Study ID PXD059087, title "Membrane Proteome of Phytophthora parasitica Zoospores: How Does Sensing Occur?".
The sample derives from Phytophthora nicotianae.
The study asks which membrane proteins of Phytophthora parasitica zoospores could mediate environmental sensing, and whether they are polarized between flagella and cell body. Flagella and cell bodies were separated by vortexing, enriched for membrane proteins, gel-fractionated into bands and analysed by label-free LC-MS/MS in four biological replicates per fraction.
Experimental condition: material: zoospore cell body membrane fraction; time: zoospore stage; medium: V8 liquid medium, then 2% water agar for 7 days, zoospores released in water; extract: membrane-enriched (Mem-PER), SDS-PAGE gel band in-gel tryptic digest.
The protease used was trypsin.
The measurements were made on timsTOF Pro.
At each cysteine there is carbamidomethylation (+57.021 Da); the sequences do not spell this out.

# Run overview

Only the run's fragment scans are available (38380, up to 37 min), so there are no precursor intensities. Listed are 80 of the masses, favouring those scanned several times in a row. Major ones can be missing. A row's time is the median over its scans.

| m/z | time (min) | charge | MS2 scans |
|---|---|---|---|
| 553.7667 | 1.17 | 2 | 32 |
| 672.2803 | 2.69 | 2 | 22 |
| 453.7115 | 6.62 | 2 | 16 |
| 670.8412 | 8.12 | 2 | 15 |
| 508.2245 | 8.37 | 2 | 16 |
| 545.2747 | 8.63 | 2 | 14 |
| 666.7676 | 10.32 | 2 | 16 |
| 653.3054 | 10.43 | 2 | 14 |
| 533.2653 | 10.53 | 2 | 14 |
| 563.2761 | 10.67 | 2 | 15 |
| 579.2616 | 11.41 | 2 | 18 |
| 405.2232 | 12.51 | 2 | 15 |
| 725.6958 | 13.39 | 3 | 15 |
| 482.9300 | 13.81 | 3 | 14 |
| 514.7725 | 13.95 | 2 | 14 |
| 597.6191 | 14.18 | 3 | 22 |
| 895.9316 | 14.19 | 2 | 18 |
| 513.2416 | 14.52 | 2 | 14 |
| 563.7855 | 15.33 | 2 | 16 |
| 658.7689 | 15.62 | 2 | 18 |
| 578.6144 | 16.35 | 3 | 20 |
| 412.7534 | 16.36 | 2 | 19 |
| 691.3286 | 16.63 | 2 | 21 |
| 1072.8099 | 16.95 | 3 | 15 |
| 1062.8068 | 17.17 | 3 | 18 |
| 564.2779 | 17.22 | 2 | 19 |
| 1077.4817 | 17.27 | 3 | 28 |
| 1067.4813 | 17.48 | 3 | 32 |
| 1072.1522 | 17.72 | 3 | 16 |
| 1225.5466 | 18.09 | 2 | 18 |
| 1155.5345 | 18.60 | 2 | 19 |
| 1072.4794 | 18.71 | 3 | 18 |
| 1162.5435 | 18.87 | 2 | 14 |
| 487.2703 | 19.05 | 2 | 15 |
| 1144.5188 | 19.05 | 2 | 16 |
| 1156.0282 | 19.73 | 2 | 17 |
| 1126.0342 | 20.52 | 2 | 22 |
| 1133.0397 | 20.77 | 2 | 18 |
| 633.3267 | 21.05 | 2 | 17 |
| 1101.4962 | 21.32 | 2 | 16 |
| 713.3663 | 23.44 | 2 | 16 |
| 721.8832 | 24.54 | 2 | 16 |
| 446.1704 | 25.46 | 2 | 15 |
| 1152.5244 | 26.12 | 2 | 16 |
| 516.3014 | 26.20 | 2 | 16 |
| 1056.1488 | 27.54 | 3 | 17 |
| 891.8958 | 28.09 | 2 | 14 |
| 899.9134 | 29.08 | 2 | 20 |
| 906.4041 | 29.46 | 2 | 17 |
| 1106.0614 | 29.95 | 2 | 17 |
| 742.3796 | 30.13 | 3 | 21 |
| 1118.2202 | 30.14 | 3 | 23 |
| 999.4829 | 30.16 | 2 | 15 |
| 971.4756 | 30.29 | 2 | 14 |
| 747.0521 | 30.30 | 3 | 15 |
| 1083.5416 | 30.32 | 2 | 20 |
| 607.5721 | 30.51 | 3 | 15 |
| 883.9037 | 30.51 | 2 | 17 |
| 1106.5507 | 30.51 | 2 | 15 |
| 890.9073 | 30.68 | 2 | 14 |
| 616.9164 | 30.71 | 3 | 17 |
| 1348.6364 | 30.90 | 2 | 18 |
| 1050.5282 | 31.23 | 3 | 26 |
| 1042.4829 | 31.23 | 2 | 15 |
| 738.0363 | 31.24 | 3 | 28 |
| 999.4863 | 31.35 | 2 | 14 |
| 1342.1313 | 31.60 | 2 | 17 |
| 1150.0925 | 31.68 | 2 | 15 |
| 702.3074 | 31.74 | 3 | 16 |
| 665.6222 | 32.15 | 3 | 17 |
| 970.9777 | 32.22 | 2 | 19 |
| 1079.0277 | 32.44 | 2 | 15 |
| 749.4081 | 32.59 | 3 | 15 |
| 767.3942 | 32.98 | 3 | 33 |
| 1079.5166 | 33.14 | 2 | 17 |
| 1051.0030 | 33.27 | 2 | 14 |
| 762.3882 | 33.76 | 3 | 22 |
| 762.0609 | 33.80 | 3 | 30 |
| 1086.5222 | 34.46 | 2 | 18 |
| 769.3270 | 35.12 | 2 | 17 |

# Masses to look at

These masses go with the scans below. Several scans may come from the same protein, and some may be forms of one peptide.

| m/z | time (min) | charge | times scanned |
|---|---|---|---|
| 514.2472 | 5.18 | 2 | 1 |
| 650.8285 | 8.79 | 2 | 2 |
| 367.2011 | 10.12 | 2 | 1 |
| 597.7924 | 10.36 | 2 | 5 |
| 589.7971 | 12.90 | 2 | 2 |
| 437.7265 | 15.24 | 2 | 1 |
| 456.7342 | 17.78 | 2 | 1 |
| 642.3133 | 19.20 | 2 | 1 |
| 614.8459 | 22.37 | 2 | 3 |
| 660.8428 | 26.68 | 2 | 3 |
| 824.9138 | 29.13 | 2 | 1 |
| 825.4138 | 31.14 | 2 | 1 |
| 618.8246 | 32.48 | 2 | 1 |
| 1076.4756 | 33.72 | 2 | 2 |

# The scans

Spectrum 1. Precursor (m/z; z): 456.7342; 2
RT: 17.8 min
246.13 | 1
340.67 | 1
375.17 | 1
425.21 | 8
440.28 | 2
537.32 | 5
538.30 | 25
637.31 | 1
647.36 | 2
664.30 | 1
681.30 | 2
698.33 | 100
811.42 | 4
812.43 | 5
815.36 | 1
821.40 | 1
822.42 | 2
Annotation:
425.21 → y3 +SYR
538.30 → y4 +L
698.33 → y5 +C
811.42 → y6 +L
375.17 → b3 +TLC
681.30 → y5-NH3
340.67 → y5-H2O^2+
Plausible peptides:
  TLCLSYR	99%

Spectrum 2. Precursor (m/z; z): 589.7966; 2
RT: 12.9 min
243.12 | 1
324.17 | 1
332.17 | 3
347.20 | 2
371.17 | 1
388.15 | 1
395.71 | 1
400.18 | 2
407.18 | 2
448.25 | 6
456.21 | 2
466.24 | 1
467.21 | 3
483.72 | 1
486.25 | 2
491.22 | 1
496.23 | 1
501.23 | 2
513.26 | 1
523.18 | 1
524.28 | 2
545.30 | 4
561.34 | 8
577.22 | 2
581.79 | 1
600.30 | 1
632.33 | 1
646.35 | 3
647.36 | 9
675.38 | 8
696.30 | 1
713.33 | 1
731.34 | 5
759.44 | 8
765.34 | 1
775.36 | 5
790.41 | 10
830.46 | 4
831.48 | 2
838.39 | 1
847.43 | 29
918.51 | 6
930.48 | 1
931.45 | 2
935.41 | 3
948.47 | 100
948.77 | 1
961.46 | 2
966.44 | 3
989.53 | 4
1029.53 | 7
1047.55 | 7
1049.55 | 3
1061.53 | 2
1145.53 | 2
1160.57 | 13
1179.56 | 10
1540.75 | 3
Annotation:
347.20 → y3 +TAR
448.25 → y4 +T
561.34 → y5 +I
675.38 → y6 +N
790.41 → y7 +D
395.71 → y7^2+
847.43 → y8 +G
948.47 → y9 +T
1047.55 → y10 +V
524.28 → y10^2+
332.17 → b3 +MVT
731.34 → b7
930.48 → y9-H2O
931.45 → y9-NH3
1029.53 → y10-H2O
371.17 → b4-H2O
713.33 → b7-H2O
388.15 → TGDN internal
400.18 → GDNI internal
Plausible peptides:
  MVTGDNITTAR	99%

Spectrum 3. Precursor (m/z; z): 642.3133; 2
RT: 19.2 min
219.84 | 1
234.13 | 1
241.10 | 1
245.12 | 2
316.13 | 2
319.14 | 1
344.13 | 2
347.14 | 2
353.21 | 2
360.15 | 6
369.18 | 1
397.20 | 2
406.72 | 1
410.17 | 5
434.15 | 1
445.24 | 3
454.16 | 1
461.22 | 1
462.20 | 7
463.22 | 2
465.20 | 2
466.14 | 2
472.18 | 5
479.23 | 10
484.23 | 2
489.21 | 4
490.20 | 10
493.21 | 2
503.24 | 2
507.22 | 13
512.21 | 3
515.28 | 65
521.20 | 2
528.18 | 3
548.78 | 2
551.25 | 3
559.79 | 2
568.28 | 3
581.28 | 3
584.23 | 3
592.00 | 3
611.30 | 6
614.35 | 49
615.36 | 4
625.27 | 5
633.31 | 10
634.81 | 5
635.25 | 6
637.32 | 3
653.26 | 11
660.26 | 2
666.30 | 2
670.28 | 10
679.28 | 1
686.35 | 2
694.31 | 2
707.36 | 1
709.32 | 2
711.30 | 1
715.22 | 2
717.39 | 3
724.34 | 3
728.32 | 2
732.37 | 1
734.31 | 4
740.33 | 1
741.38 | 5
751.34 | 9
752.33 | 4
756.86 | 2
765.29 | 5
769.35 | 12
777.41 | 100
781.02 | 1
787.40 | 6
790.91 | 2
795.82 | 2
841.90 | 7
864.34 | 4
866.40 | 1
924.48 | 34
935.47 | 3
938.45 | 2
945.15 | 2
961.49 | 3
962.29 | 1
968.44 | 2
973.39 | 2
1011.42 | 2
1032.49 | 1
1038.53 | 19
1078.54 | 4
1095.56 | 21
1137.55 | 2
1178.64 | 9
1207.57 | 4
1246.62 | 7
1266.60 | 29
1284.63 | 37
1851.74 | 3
Annotation:
515.28 → y5
614.35 → y6 +V
777.41 → y7 +Y
924.48 → y8 +F
1038.53 → y9 +N
360.15 → b4
507.22 → b5 +F
670.28 → b6 +Y
769.35 → b7 +V
866.40 → b8 +P
489.21 → b5-H2O
490.20 → b5-NH3
653.26 → b6-NH3
751.34 → b7-H2O
752.33 → b7-NH3
479.23 → a5
633.31 → prec-H2O^2+
319.14 → GNF internal
369.18 → PAEA internal
397.20 → VPAE internal
Plausible peptides:
  STGNFYVPAEAK	99%

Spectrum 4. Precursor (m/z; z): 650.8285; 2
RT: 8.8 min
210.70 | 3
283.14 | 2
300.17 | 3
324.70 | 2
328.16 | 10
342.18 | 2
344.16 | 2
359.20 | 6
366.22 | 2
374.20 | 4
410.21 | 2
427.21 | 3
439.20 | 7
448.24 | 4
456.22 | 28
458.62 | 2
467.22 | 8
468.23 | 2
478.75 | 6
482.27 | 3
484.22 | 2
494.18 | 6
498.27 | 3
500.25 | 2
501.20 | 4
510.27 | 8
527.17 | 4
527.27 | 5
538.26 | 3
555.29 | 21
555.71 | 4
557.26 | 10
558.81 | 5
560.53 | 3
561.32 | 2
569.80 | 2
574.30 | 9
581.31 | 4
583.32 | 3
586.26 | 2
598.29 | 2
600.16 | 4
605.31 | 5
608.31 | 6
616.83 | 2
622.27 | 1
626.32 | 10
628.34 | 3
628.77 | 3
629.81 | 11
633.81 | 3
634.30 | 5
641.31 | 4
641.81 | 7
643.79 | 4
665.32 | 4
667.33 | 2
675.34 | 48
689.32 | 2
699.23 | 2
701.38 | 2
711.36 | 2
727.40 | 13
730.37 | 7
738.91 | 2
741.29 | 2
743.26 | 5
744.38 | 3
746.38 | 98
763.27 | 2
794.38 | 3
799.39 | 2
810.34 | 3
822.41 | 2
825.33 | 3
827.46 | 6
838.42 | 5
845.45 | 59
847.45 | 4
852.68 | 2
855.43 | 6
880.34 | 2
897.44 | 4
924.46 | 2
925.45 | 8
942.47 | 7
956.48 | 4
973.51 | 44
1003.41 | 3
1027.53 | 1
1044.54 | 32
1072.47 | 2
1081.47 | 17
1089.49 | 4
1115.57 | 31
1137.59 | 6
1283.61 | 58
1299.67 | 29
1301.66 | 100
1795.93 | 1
Annotation:
359.20 → y3 +PSR
574.30 → y5 +QS
675.34 → y6 +T
746.38 → y7 +A
845.45 → y8 +V
973.51 → y9 +Q
1044.54 → y10 +A
1115.57 → y11 +A
328.16 → b5
456.22 → b6 +Q
555.29 → b7 +V
626.32 → b8 +A
855.43 → b10 +TQ
942.47 → b11 +S
342.18 → y3-NH3
557.26 → y5-NH3
956.48 → y9-NH3
478.75 → y9-NH3^2+
1027.53 → y10-NH3
439.20 → b6-NH3
538.26 → b7-NH3
608.31 → b8-H2O
924.46 → b11-H2O
925.45 → b11-NH3
300.17 → a5
Plausible peptides:
  GGAAAQVATQSPSR	99%

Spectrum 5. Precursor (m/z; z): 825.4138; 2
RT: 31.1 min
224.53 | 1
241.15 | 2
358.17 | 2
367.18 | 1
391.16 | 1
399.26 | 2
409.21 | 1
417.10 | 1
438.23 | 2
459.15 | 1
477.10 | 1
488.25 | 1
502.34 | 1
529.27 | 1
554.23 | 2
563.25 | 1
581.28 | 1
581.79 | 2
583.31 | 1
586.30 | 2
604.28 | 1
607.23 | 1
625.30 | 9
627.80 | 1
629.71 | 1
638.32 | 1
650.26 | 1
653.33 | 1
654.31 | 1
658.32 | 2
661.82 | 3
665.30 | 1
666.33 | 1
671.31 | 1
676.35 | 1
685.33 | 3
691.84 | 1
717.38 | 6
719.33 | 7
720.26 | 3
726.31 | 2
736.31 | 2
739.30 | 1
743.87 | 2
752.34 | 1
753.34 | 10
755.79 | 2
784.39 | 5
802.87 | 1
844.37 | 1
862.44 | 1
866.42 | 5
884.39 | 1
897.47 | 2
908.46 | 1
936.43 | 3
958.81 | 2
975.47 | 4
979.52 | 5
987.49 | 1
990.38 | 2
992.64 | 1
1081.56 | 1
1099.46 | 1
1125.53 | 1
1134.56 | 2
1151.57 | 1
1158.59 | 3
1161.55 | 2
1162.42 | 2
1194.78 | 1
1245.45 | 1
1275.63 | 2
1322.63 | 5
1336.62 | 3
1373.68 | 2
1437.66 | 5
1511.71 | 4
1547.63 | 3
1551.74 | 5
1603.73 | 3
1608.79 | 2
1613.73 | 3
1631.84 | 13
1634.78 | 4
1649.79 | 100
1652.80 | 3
Annotation:
409.21 → y3 +FDK
753.34 → y6 +QSE
866.42 → y7 +I
979.52 → y8 +I
1151.57 → y10 +GN[+0.9840]
1322.63 → y12 +GN
661.82 → y12^2+
1437.66 → y13 +D
719.33 → y13^2+
671.31 → b7
784.39 → b8 +I
897.47 → b9 +I
736.31 → y6-NH3
Plausible peptides:
  VLDGNGN[+0.9840]IIQSEFDK	75%
  VLDGN[+0.9840]GNIIQSEFDK	20%
The doubt is over which residue is modified.

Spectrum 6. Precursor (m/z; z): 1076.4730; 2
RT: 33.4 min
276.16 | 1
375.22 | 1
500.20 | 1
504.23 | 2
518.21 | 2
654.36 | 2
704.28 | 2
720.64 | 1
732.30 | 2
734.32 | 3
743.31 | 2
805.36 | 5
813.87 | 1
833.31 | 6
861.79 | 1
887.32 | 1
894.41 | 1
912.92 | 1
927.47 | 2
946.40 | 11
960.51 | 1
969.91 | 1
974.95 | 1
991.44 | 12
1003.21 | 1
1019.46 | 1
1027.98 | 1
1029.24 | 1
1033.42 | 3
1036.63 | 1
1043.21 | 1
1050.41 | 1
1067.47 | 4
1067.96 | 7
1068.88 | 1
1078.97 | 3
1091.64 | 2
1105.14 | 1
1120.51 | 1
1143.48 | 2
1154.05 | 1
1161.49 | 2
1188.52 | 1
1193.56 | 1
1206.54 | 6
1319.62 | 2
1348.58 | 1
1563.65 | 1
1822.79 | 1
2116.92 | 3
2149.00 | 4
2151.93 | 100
Annotation:
276.16 → y2 +EK
375.22 → y3 +V
734.32 → y6 +DDE
805.36 → y7 +A
991.44 → y8 +W
1206.54 → y10 +SQ
1319.62 → y11 +I
1563.65 → y13 +DE
1822.79 → y16 +TSA
518.21 → b5
704.28 → b7 +AD
833.31 → b8 +E
946.40 → b9 +I
1033.42 → b10 +S
1161.49 → b11 +Q
1188.52 → y10-H2O
500.20 → b5-H2O
1143.48 → b11-H2O
1067.47 → prec-H2O^2+
1067.96 → prec-NH3^2+
2151.93 → prec
Plausible peptides:
  DVDTSADEISQWADDEVEK	99%

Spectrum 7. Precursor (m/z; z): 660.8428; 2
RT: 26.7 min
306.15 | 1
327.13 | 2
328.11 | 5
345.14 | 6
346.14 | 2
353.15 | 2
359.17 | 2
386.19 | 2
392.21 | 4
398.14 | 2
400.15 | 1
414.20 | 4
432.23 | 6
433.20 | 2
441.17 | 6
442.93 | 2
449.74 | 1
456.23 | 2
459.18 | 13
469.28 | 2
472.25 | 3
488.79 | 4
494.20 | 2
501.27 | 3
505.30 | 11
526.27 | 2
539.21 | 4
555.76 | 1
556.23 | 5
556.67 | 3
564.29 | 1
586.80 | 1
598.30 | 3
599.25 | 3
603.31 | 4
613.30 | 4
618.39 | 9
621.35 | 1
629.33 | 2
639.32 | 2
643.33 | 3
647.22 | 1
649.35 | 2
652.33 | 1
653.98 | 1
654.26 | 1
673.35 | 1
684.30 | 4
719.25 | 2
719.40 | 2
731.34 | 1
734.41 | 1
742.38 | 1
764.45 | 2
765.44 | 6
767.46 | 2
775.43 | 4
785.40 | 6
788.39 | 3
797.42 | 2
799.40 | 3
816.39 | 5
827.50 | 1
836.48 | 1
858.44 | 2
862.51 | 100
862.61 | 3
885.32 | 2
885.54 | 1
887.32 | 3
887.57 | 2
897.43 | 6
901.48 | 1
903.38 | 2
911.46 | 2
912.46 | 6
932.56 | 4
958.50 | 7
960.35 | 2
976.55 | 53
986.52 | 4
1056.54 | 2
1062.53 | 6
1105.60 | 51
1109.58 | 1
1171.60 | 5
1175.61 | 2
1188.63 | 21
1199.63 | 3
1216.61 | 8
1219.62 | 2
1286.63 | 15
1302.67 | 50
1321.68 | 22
Annotation:
392.21 → y4
505.30 → y5 +L
618.39 → y6 +L
765.44 → y7 +F
862.51 → y8 +P
976.55 → y9 +N
488.79 → y9^2+
1105.60 → y10 +E
345.14 → b3 +NTE
459.18 → b4 +N
556.23 → b5 +P
816.39 → b7 +FL
1188.63 → y11-H2O
327.13 → b3-H2O
328.11 → b3-NH3
441.17 → b4-H2O
539.21 → b5-NH3
911.46 → b8-H2O
912.46 → b8-NH3
652.33 → prec-NH3^2+
359.17 → NPF internal
472.25 → NPFL internal
Plausible peptides:
  NTENPFLLSGTK	99%

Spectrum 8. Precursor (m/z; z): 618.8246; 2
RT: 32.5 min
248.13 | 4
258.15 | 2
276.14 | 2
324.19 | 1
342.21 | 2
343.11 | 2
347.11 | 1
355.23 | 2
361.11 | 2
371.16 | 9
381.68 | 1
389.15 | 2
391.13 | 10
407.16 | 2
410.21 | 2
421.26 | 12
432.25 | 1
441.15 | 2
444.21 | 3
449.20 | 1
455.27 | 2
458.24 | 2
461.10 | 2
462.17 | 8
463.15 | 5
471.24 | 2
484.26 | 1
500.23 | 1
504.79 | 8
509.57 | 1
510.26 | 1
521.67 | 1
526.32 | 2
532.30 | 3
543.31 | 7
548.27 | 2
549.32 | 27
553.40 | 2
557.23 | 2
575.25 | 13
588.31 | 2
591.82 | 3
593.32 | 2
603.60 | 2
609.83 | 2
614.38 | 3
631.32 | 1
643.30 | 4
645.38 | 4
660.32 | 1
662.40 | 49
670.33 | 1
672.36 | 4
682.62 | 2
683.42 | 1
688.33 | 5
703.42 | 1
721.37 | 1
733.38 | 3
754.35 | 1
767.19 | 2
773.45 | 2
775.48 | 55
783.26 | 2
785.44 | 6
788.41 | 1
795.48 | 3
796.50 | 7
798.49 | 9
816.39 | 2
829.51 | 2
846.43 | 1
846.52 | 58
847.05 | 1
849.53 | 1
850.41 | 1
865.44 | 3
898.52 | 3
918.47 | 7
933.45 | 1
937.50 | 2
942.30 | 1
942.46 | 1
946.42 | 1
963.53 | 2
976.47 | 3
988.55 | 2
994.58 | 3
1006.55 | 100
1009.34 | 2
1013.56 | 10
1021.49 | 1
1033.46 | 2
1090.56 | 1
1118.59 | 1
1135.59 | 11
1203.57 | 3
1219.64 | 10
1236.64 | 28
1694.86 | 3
Annotation:
421.26 → y3 +FVR
549.32 → y4 +Q
662.40 → y5 +L
775.48 → y6 +L
846.52 → y7 +A
1006.55 → y8 +C
1135.59 → y9 +E
391.13 → b3 +TEC
462.17 → b4 +A
575.25 → b5 +L
688.33 → b6 +L
816.39 → b7 +Q
645.38 → y5-NH3
670.33 → b6-H2O
1236.64 → prec
Plausible peptides:
  TECALLQFVR	99%

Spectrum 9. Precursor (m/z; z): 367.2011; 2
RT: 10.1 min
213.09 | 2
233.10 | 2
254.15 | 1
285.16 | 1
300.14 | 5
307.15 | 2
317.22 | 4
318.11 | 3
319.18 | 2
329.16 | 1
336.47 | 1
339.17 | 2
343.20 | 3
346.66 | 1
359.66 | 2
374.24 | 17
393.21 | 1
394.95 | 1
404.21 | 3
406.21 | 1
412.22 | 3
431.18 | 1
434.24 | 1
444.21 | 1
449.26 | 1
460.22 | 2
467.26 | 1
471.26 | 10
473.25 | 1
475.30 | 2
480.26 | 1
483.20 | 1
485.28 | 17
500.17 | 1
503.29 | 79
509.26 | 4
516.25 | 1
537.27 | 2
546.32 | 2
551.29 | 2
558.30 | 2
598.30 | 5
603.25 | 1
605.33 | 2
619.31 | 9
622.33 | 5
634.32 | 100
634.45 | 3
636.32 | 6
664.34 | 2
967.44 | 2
Annotation:
317.22 → y3 +LGK
374.24 → y4 +G
503.29 → y5 +E
634.32 → y6 +M
485.28 → y5-H2O
318.11 → MEG internal
Plausible peptides:
  VMEGLGK	80%

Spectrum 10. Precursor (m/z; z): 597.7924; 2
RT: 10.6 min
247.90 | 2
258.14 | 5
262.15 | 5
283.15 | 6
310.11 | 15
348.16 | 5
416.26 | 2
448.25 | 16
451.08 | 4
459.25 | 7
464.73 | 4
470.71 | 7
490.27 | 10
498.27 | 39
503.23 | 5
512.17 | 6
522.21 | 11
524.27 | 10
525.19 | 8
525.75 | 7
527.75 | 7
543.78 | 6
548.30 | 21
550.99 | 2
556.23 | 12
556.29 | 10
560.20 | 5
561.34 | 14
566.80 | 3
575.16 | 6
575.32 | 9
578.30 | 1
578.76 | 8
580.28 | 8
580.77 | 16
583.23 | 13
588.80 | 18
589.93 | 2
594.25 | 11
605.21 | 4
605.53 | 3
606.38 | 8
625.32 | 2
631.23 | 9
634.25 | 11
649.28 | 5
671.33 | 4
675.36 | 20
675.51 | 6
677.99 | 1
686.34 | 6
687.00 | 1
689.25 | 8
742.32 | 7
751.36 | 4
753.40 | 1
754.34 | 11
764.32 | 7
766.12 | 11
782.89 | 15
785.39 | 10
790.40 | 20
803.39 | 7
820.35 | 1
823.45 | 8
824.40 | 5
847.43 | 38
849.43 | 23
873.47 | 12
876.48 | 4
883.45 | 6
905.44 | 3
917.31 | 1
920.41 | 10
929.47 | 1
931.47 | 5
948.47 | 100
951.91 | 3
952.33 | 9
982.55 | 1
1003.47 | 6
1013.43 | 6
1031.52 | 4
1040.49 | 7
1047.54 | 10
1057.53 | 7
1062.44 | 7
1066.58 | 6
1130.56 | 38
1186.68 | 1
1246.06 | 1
Against scan 2, this peptide measures about 15.99 Da heavier. Shared peaks include that scan's y4, y5, y7, y8, y9 and y10. Moved by the same mass: that scan's b3 to 348.16.
Annotation:
448.25 → y4
561.34 → y5 +I
790.40 → y7 +DN
847.43 → y8 +G
948.47 → y9 +T
1047.54 → y10 +V
348.16 → b3 +M[+15.9949]VT
634.25 → b6 +GDN
258.14 → VTG internal
Plausible peptides:
  M[+15.9949]VTGDNITTAR	99%

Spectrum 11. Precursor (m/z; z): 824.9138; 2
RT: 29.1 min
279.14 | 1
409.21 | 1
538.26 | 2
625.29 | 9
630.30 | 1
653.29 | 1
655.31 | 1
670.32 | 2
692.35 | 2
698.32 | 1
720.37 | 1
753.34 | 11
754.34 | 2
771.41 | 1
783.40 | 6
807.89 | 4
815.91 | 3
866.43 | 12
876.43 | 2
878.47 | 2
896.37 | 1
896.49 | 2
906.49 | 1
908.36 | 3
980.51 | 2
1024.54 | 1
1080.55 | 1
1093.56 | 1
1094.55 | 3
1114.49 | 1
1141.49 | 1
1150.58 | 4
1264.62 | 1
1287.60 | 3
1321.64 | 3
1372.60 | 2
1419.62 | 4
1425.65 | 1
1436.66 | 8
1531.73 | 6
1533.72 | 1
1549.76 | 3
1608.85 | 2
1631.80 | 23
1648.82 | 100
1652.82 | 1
Annotation:
409.21 → y3 +FDK
538.26 → y4 +E
625.29 → y5 +S
753.34 → y6 +Q
866.43 → y7 +I
1093.56 → y9 +NI
1150.58 → y10 +G
1264.62 → y11 +N
1321.64 → y12 +G
1436.66 → y13 +D
1549.76 → y14 +L
670.32 → b7
783.40 → b8 +I
896.49 → b9 +I
1024.54 → b10 +Q
1419.62 → y13-NH3
1531.73 → y14-H2O
653.29 → b7-NH3
878.47 → b9-H2O
1094.55 → b11-NH3
815.91 → prec-H2O^2+
1648.82 → prec
Plausible peptides:
  VLDGNGNIIQSEFDK	99%

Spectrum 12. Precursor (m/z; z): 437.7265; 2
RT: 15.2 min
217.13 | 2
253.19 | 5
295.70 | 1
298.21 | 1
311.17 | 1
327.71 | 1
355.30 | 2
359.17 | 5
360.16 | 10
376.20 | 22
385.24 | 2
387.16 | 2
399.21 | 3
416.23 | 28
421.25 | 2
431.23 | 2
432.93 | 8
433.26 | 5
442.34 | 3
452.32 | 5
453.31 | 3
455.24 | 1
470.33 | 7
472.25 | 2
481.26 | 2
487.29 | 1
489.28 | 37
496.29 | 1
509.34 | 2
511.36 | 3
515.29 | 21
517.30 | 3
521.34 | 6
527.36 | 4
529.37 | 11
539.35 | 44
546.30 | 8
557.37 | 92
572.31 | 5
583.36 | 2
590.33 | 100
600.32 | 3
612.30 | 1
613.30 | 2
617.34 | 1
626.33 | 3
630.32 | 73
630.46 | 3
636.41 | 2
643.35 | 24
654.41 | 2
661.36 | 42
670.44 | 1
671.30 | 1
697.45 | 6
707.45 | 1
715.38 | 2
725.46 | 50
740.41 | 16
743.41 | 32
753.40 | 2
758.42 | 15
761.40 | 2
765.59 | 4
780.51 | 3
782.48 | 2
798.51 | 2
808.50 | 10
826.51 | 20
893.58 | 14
Annotation:
416.23 → y4
515.29 → y5 +V
630.32 → y6 +D
743.41 → y7 +L
360.16 → b3 +MLD
217.13 → a2
Plausible peptides:
  MLDVPSGR	95%

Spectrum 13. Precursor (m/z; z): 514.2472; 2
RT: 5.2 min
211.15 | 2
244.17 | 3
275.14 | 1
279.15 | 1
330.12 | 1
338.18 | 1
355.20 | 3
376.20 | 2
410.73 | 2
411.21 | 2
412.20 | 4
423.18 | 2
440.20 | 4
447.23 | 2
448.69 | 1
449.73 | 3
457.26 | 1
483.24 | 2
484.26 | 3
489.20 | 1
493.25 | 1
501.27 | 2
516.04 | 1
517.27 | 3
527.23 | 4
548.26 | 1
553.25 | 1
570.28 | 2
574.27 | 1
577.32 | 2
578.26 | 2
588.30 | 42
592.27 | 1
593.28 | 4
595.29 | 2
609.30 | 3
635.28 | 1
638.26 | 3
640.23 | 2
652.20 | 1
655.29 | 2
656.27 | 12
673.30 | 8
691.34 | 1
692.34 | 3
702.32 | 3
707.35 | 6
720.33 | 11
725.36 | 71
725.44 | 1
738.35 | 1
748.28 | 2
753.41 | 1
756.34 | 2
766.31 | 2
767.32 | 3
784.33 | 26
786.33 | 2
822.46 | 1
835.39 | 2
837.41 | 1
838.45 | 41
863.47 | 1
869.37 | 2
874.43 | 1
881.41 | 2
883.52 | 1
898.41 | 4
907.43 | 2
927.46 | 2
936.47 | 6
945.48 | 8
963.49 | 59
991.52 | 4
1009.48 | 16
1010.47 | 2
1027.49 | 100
Annotation:
244.17 → y2 +PK
501.27 → y4 +EQ
588.30 → y5 +S
725.36 → y6 +H
838.45 → y7 +I
440.20 → b3 +[+42.0106]-M[+15.9949]IH
527.23 → b4 +S
656.27 → b5 +E
784.33 → b6 +Q
355.20 → y3-NH3
707.35 → y6-H2O
376.20 → b3-CH4SO
638.26 → b5-H2O
720.33 → b6-CH4SO
766.31 → b6-H2O
275.14 → a2
412.20 → a3
1027.49 → prec
338.18 → IHS internal
Plausible peptides:
  [+42.0106]-M[+15.9949]IHSEQPK	99%

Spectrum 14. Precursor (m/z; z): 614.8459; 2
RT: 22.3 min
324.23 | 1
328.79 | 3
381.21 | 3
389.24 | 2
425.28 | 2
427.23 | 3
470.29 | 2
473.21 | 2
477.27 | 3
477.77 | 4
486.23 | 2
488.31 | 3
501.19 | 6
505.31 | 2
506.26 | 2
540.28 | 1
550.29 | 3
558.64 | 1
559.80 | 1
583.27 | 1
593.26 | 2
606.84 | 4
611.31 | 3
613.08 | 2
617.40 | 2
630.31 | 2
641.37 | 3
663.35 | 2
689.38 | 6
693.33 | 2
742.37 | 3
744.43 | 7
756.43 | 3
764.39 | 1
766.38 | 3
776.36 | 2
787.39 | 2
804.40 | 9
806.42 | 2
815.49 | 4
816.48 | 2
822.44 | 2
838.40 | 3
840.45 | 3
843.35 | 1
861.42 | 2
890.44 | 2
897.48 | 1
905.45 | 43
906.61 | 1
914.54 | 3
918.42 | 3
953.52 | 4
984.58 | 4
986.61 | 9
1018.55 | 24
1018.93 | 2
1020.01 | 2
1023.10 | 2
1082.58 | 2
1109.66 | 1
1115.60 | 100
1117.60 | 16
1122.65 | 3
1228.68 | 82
Annotation:
389.24 → y3 +IEK
488.31 → y4 +V
689.38 → y6 +NS
804.40 → y7 +D
905.45 → y8 +T
1018.55 → y9 +L
1115.60 → y10 +P
324.23 → b3 +IPL
425.28 → b4 +T
840.45 → b8
953.52 → b9 +I
1082.58 → b10 +E
787.39 → y7-NH3
822.44 → b8-H2O
1228.68 → prec
Plausible peptides:
  IPLTDNSVIEK	99%

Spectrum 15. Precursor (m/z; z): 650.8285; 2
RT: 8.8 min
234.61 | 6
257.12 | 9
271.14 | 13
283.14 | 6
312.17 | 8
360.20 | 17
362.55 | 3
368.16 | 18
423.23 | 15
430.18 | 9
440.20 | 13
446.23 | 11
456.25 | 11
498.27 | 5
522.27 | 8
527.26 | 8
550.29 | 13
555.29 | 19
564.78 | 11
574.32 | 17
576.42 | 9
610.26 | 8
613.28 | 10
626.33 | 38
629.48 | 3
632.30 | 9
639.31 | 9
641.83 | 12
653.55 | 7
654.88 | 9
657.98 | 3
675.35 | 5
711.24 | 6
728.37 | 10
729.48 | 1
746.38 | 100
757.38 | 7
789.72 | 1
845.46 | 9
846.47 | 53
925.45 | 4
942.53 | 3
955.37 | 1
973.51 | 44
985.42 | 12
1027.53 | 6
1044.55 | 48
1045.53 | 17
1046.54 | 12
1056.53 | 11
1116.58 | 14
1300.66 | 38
The same precursor as scan 4 and at about the same time. Shared peaks include scan 4's b7, b8, y6, y7, y8, y9 and y10.
Annotation:
446.23 → y4
675.35 → y6 +TQ
746.38 → y7 +A
845.46 → y8 +V
423.23 → y8^2+
973.51 → y9 +Q
1044.55 → y10 +A
257.12 → b4
555.29 → b7 +AQV
626.33 → b8 +A
728.37 → y7-H2O
1027.53 → y10-NH3
925.45 → b11-NH3
641.83 → prec-H2O^2+
1300.66 → prec
271.14 → AAQ internal
Plausible peptides:
  GGAAAQVATQSPSR	90%

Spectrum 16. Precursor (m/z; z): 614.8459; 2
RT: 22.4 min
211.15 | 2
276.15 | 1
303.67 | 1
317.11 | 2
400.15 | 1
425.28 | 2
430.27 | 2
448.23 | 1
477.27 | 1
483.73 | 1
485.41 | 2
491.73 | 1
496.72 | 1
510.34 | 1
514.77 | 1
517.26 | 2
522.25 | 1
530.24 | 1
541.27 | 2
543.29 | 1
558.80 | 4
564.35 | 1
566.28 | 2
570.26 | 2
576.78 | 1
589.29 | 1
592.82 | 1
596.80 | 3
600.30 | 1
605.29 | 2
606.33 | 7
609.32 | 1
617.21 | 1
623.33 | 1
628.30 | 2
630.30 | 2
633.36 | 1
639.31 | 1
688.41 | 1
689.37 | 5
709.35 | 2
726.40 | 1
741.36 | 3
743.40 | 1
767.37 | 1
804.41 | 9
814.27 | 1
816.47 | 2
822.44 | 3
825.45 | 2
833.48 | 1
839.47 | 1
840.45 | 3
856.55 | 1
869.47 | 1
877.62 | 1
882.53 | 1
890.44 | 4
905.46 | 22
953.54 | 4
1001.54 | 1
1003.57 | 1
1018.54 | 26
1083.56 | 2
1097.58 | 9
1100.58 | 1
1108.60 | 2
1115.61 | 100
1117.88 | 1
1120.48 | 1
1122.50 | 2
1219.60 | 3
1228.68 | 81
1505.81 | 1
Same precursor as scan 14 and at about the same time. The peaks in common include that scan's b4, b8, b9, y7, y8, y9 and y10.
Annotation:
276.15 → y2 +EK
804.41 → y7
905.46 → y8 +T
1018.54 → y9 +L
1115.61 → y10 +P
211.15 → b2 +IP
425.28 → b4 +LT
840.45 → b8
953.54 → b9 +I
1097.58 → y10-H2O
822.44 → b8-H2O
606.33 → prec-NH3^2+
1228.68 → prec
541.27 → PLTDN internal
628.30 → PLTDNS internal
Plausible peptides:
  IPLTDNSVIEK	99%

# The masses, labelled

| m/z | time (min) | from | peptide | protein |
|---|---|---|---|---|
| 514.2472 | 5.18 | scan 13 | [+42.0106]-M[+15.9949]IHSEQPK | Calcium-transporting ATPase (A0A0W8DZR8) |
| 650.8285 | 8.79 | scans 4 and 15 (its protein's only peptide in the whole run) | GGAAAQVATQSPSR | Uncharacterized protein (W2G2T4) (rests on one peptide) |
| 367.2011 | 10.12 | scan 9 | VMEGLGK (uncertain) | Calcium-transporting ATPase (A0A0W8DZR8), if the peptide is right |
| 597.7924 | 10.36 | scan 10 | M[+15.9949]VTGDNITTAR | Calcium-transporting ATPase (A0A0W8DZR8) |
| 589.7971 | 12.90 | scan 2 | MVTGDNITTAR | Calcium-transporting ATPase (A0A0W8DZR8) |
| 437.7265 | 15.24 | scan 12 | MLDVPSGR | Calcium-transporting ATPase (A0A0W8DZR8) |
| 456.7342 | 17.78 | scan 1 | TLCLSYR | Calcium-transporting ATPase (A0A0W8DZR8) |
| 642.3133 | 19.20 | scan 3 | STGNFYVPAEAK | 60S ribosomal protein L7 (A0A0W8C759) |
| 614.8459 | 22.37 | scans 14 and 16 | IPLTDNSVIEK | 60S ribosomal protein L7 (A0A0W8C759) (or a close relative) |
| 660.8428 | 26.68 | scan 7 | NTENPFLLSGTK | Calcium-transporting ATPase (A0A0W8DZR8) |
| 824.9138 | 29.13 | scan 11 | VLDGNGNIIQSEFDK | Calcium-transporting ATPase (A0A0W8DZR8) |
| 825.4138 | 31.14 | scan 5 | VLDGNGN[+0.9840]IIQSEFDK (site uncertain) | Calcium-transporting ATPase (A0A0W8DZR8) |
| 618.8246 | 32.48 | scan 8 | TECALLQFVR | Calcium-transporting ATPase (A0A0W8DZR8) |
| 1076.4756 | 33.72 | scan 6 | DVDTSADEISQWADDEVEK | Calcium-transporting ATPase (A0A0W8DZR8) |

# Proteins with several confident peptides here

- Scans 1, 2, 5, 6, 7, 8, 10, 11, 12 and 13: 8 peptides of Calcium-transporting ATPase (AM587_10007130, A0A0W8DZR8). These scans cover residues 1-8, 220-231, 491-500, 590-615, 649-659, 686-700 and 897-904 of its 1048 residues. Scan 9 may belong here too.
- Scans 3, 14 and 16: 2 peptides of 60S ribosomal protein L7 (AM587_10014575, A0A0W8C759). These scans cover residues 123-134 and 213-223 of its 294 residues. 1 of the peptides could also come from a close relative.